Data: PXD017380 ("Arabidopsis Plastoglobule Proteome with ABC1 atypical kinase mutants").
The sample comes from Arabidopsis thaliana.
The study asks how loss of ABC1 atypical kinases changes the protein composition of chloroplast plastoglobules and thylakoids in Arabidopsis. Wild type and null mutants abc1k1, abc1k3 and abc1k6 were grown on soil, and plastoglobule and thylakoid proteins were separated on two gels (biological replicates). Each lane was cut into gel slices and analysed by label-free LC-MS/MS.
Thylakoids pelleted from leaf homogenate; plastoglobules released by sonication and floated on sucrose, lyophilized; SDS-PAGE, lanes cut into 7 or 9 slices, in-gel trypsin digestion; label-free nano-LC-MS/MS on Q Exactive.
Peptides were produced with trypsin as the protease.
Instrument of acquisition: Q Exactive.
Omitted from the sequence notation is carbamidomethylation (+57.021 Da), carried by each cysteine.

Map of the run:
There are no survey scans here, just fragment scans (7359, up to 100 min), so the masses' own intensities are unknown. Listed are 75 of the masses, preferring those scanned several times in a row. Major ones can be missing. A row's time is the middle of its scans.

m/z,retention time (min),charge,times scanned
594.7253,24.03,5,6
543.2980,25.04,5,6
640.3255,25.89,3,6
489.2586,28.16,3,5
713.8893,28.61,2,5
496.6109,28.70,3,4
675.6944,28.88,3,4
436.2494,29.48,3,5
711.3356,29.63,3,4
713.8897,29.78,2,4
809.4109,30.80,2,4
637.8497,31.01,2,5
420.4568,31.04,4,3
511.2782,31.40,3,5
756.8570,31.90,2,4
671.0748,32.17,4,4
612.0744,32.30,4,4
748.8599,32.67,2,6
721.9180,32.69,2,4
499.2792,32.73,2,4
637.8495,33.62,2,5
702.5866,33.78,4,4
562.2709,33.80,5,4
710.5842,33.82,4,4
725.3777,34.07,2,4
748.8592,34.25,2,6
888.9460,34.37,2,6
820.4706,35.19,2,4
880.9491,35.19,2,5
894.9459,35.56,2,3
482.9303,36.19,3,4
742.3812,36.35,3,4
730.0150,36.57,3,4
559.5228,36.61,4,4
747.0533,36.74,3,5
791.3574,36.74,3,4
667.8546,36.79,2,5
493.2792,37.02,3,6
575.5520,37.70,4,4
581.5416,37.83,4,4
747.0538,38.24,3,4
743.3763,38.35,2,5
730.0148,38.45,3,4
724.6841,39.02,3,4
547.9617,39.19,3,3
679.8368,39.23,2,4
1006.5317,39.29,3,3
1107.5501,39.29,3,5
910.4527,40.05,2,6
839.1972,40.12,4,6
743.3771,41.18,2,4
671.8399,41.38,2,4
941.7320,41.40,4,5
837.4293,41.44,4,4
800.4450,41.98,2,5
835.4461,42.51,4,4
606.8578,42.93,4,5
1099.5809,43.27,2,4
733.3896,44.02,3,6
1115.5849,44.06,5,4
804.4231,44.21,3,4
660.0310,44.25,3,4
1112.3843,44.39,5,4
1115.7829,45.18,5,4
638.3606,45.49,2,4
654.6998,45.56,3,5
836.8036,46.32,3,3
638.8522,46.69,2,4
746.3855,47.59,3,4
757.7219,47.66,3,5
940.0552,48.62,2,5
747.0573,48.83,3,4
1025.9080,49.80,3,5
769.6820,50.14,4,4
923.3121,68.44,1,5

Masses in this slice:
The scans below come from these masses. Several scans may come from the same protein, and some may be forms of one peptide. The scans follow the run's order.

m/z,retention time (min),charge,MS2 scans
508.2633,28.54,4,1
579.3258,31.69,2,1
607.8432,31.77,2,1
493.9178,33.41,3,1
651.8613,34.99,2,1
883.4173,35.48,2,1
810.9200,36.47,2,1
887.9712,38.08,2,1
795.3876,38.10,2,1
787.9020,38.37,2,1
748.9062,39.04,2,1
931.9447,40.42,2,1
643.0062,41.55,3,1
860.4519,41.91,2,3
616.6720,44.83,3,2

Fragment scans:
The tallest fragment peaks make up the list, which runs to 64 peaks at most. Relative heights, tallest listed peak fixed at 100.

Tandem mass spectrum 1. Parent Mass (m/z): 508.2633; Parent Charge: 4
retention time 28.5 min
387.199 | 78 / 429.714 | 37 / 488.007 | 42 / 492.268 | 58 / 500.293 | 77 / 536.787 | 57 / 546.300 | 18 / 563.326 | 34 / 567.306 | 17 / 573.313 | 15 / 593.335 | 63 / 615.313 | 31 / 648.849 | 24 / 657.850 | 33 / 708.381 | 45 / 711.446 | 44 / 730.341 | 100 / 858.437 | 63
Marked peaks: y3 +PDR = 387.199, y5 +DL = 615.313, y6 +D = 730.341, y7 +K = 858.437, y7++ = 429.714, y9++ +TL = 536.787, y10++ +I = 593.335, y11++ +E = 657.850, y12++ +T = 708.381, y11-H2O++ = 648.849
Hits: {"M(+15.99)GKPGQTEITLKDDLPDR": "90%"}

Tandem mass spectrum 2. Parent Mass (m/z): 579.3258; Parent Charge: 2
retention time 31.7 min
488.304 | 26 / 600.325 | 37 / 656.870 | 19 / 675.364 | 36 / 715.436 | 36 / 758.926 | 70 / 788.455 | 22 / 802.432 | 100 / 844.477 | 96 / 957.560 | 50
Marked peaks: y4 = 488.304, y6 +QV = 715.436, y7 +E = 844.477, y8 +I = 957.560
Hits: {"AEIEQVELVK": "90%"}

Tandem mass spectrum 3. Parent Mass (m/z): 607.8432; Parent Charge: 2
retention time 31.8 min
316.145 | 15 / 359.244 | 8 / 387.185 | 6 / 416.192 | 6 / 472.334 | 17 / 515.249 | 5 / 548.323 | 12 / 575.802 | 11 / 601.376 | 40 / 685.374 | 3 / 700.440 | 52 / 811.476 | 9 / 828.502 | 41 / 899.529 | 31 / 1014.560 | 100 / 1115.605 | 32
Marked peaks: y3 +AIR = 359.244, y5 +EI = 601.376, y6 +V = 700.440, y7 +Q = 828.502, y8 +A = 899.529, y9 +D = 1014.560, y10 +T = 1115.605, b3 +VTD = 316.145, b4 +A = 387.185, b5 +Q = 515.249, y7-NH3 = 811.476
Hits: {"VTDAQVEIAIR": "99%"}

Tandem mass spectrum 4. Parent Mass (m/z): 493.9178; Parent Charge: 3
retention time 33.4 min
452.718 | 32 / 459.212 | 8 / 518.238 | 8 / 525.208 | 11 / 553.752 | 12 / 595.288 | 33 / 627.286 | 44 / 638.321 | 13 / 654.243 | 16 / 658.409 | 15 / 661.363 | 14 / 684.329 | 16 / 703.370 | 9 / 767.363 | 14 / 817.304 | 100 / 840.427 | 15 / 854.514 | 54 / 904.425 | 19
Marked peaks: y6 = 638.321, y7 +E = 767.363, y8 +H = 904.425, y8++ = 452.718, y9++ +M = 518.238, y10++ +A = 553.752, y11++ +F = 627.286, y7-CH4SO = 703.370, y8-CH4SO = 840.427, y11-CH4SO++ = 595.288
Hits: {"ILFAMHELGM(+15.99)SSK": "99%"}

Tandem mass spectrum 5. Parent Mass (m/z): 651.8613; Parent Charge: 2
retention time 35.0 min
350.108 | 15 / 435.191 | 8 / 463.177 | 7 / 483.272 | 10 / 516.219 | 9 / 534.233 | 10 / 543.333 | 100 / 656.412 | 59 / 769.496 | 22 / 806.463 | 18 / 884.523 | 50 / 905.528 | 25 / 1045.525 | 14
Marked peaks: y5 = 543.333, y6 +I = 656.412, y7 +I = 769.496, y8 +D = 884.523, b5-H2O = 516.219
Hits: {"IASM(+15.99)DIIPASLR": "90%"}

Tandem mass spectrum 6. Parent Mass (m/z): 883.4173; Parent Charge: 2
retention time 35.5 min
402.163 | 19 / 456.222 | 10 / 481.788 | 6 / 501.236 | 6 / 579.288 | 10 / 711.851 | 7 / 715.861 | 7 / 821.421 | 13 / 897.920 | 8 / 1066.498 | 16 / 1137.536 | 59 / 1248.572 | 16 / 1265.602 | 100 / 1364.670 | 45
Marked peaks: y4 = 579.288, y6 +EL = 821.421, y8 +NM = 1066.498, y9 +A = 1137.536, y10 +Q = 1265.602, y11 +V = 1364.670, b4 = 402.163, b5 +V = 501.236, y10-NH3 = 1248.572
Hits: {"SENAVQANMELEFQR": "90%"}

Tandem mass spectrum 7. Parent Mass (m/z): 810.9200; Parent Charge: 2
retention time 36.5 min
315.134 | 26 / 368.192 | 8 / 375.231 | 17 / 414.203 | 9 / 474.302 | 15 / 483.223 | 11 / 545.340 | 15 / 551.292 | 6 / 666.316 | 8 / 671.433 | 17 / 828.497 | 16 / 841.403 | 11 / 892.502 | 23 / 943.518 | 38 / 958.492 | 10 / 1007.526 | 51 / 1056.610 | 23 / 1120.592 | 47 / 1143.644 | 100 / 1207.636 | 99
Marked peaks: y3 +SLR = 375.231, y4 +V = 474.302, y5 +A = 545.340, y8 +SM(+15.99)I = 892.502, y9 +D = 1007.526, y10 +L = 1120.592, y11 +S = 1207.636, b3 +EAN = 315.134, b4 +V = 414.203, y8-CH4SO = 828.497, y9-CH4SO = 943.518, y10-CH4SO = 1056.610, y11-CH4SO = 1143.644, b5-H2O = 483.223
Hits: {"EANVSLDSM(+15.99)IAVSLR": "99%"}

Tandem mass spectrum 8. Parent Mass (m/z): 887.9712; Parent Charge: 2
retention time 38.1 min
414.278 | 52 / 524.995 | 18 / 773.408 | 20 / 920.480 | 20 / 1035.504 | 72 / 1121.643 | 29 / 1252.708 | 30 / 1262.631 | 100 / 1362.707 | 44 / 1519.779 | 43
Marked peaks: y4 = 414.278, y7 +ETE = 773.408, y8 +F = 920.480, y9 +D = 1035.504, y11 +NI = 1262.631, y14 +GTV = 1519.779
Hits: {"ALAGTVNIDFETEPIGK": "90%"}

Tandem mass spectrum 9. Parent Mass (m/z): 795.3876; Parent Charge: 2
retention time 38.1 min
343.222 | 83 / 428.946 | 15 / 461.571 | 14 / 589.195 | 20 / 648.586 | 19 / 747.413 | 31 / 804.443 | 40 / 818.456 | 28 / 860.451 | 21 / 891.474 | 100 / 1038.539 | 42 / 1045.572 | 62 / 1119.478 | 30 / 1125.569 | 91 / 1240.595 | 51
Marked peaks: y7 = 747.413, y8 +G = 804.443, y9 +S = 891.474, y10 +F = 1038.539, y11 +S = 1125.569, y12 +D = 1240.595
Hits: {"SVYDSFSGGFTVPAR": "90%"}

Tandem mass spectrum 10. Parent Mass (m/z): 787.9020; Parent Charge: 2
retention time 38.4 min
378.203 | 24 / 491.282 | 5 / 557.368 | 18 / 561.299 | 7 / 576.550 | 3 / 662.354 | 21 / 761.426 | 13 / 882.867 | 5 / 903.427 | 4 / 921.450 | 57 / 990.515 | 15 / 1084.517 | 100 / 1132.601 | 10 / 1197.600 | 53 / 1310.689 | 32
Marked peaks: y5 = 561.299, y6 +T = 662.354, y7 +V = 761.426, y8 +C = 921.450, y9 +Y = 1084.517, y10 +L = 1197.600, y11 +L = 1310.689, b3 +TYL = 378.203, b4 +L = 491.282, y8-H2O = 903.427
Hits: {"TYLLYCVTGEVTR": "99%"}

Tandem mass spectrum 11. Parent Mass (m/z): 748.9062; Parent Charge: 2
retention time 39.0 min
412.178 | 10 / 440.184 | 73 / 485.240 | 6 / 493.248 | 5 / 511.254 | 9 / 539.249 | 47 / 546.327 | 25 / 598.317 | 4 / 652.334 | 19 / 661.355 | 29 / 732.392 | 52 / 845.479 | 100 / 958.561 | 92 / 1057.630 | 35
Marked peaks: y5 = 546.327, y6 +D = 661.355, y7 +A = 732.392, y8 +L = 845.479, y9 +I = 958.561, y10 +V = 1057.630, b4 = 440.184, b5 +V = 539.249, b6 +I = 652.334, a5 = 511.254
Hits: {"(-17.03)-QQAEVILADGQLTK": "90%"}

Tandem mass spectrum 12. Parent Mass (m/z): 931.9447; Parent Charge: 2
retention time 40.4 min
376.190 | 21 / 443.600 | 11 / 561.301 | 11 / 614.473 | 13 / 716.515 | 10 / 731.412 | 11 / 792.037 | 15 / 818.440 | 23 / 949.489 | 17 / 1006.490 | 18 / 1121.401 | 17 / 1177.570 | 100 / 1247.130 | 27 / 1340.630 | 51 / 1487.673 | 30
Marked peaks: y5 = 561.301, y7 +GL = 731.412, y8 +S = 818.440, y9 +M = 949.489, y10 +G = 1006.490, y12 +GN = 1177.570, y13 +Y = 1340.630, y14 +F = 1487.673, b3 +FVE = 376.190
Hits: {"FVEFYGNGMSGLSLADR": "99%"}

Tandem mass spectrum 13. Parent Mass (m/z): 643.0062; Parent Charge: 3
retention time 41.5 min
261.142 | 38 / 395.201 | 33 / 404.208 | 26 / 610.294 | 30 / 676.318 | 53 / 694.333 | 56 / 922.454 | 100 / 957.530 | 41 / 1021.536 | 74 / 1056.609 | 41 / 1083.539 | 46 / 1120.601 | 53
Marked peaks: y8 = 922.454, y9 +V = 1021.536, y10 +V = 1120.601, b6 = 694.333, y9-CH4SO = 957.530, b6-H2O = 676.318
Hits: {"M(+15.99)IAFNTLVVTEM(+15.99)VADIK": "90%"}

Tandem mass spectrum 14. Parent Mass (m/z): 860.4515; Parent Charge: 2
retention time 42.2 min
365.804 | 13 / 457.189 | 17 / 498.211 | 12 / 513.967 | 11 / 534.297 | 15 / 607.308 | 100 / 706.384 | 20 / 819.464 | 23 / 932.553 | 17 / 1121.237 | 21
Marked peaks: y5 = 607.308, y6 +V = 706.384, y7 +L = 819.464, y8 +I = 932.553, b4 = 457.189
Hits: {"TPEESLMILVPEAYK": "65%", "TPEEALM(+15.99)ILVPEAYK": "25%"}
More than one sequence is compatible with the scan.

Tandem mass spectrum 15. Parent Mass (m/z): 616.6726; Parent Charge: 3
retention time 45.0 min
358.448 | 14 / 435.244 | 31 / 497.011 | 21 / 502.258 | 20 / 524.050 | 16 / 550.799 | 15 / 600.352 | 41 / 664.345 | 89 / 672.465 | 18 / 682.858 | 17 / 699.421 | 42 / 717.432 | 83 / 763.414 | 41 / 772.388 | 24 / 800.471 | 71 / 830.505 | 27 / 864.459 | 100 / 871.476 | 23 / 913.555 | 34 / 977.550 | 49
Marked peaks: y3 +M(+15.99)LR = 435.244, y5 +TQ = 664.345, y6 +V = 763.414, y7 +T = 864.459, y8 +L = 977.550, b8 = 772.388, y5-CH4SO = 600.352, y6-CH4SO = 699.421, y8-CH4SO = 913.555
Hits: {"NGVTATDLVLTVTQM(+15.99)LR": "90%"}

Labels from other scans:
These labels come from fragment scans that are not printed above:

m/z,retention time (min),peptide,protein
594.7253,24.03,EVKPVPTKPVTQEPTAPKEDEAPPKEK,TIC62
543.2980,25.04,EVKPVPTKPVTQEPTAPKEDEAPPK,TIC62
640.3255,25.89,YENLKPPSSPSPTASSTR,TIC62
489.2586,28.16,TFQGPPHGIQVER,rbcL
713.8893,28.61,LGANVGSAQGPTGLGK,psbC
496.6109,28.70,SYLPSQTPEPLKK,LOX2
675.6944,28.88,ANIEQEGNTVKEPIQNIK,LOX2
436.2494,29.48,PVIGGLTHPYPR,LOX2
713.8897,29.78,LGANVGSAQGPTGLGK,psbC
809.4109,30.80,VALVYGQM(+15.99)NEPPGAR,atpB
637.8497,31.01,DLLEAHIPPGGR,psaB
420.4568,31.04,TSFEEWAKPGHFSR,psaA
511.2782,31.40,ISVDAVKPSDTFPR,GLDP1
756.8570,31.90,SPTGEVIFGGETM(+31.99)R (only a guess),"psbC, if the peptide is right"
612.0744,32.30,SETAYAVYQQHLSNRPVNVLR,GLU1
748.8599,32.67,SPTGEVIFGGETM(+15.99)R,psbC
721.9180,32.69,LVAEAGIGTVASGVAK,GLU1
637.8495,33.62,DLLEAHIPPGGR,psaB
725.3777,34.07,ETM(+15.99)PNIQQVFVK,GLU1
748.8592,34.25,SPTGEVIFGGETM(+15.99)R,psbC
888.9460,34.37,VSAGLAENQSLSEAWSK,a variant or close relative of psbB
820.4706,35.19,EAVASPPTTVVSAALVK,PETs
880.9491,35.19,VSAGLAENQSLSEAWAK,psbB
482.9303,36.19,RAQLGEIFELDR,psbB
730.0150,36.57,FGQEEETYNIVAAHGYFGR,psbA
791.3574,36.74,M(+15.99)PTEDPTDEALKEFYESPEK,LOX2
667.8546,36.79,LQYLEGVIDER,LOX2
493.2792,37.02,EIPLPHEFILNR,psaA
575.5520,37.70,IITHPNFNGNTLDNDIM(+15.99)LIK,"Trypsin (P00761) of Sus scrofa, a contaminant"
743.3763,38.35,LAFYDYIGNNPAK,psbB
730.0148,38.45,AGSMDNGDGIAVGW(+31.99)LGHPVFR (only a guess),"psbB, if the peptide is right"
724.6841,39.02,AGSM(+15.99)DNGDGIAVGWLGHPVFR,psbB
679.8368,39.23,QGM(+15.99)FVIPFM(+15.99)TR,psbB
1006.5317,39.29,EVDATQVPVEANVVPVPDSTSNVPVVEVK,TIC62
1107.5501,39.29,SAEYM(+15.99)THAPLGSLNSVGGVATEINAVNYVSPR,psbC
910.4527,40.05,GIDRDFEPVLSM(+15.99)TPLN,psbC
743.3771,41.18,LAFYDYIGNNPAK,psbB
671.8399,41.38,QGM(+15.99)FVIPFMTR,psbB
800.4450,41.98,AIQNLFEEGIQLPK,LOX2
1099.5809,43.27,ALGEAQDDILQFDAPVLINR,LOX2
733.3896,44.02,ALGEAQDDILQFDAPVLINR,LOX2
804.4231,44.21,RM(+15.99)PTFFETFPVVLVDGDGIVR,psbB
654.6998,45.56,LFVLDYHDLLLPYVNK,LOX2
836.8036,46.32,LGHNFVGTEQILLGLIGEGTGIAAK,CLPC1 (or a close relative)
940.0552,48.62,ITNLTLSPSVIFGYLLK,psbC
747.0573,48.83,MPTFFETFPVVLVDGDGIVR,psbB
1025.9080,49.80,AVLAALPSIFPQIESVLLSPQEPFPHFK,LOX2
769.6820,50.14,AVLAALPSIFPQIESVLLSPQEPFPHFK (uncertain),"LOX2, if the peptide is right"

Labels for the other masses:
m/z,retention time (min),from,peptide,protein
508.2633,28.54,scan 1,M(+15.99)GKPGQTEITLKDDLPDR,TIC110
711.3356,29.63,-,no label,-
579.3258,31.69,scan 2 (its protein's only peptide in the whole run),AEIEQVELVK,CFM3B (rests on one peptide)
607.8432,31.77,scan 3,VTDAQVEIAIR,TIC110
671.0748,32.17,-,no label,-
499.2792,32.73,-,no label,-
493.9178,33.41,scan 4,ILFAMHELGM(+15.99)SSK,GYRA
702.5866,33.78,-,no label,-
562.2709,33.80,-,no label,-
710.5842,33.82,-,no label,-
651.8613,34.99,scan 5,IASM(+15.99)DIIPASLR,GYRA
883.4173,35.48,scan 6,SENAVQANMELEFQR,ACO3 (or a close relative)
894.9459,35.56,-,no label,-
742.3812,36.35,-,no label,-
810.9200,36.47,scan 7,EANVSLDSM(+15.99)IAVSLR,TIC110
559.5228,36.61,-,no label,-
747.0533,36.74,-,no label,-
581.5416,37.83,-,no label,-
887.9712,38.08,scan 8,ALAGTVNIDFETEPIGK,ACO3
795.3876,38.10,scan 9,SVYDSFSGGFTVPAR,PU1
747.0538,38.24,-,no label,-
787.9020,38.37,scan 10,TYLLYCVTGEVTR,TIC110
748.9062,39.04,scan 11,(-17.03)-QQAEVILADGQLTK,TIC110
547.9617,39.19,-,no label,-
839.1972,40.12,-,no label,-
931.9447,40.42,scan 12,FVEFYGNGMSGLSLADR,ACO3
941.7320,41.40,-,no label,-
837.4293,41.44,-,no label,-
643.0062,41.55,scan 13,M(+15.99)IAFNTLVVTEM(+15.99)VADIK,TIC110
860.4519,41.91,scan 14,TPEESLMILVPEAYK (uncertain),"GLU2, if the peptide is right"
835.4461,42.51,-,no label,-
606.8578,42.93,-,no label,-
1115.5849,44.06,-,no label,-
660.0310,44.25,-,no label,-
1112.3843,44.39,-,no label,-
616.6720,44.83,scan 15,NGVTATDLVLTVTQM(+15.99)LR,ACO3
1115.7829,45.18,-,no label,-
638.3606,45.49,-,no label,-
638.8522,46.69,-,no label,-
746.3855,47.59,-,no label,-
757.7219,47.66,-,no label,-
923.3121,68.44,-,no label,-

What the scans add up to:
- Scans 1, 3, 7, 10, 11 and 13: 6 peptides of Protein TIC110, chloroplastic (TIC110, Q8LPR9). These scans cover residues 288-298, 638-654, 698-715, 723-735, 782-795 and 850-864 of its 1016 residues.
- Scans 4 and 5: 2 peptides of DNA gyrase subunit A, chloroplastic/mitochondrial (GYRA, Q9CAF6). These scans cover residues 141-153 and 794-805 of its 950 residues.
- Scans 6, 8, 12 and 15: 4 peptides of Aconitate hydratase 3, mitochondrial (ACO3, Q9SIB9). These scans cover residues 231-245, 349-365, 373-389 and 657-673 of its 990 residues. 1 of the peptides could also come from a close relative.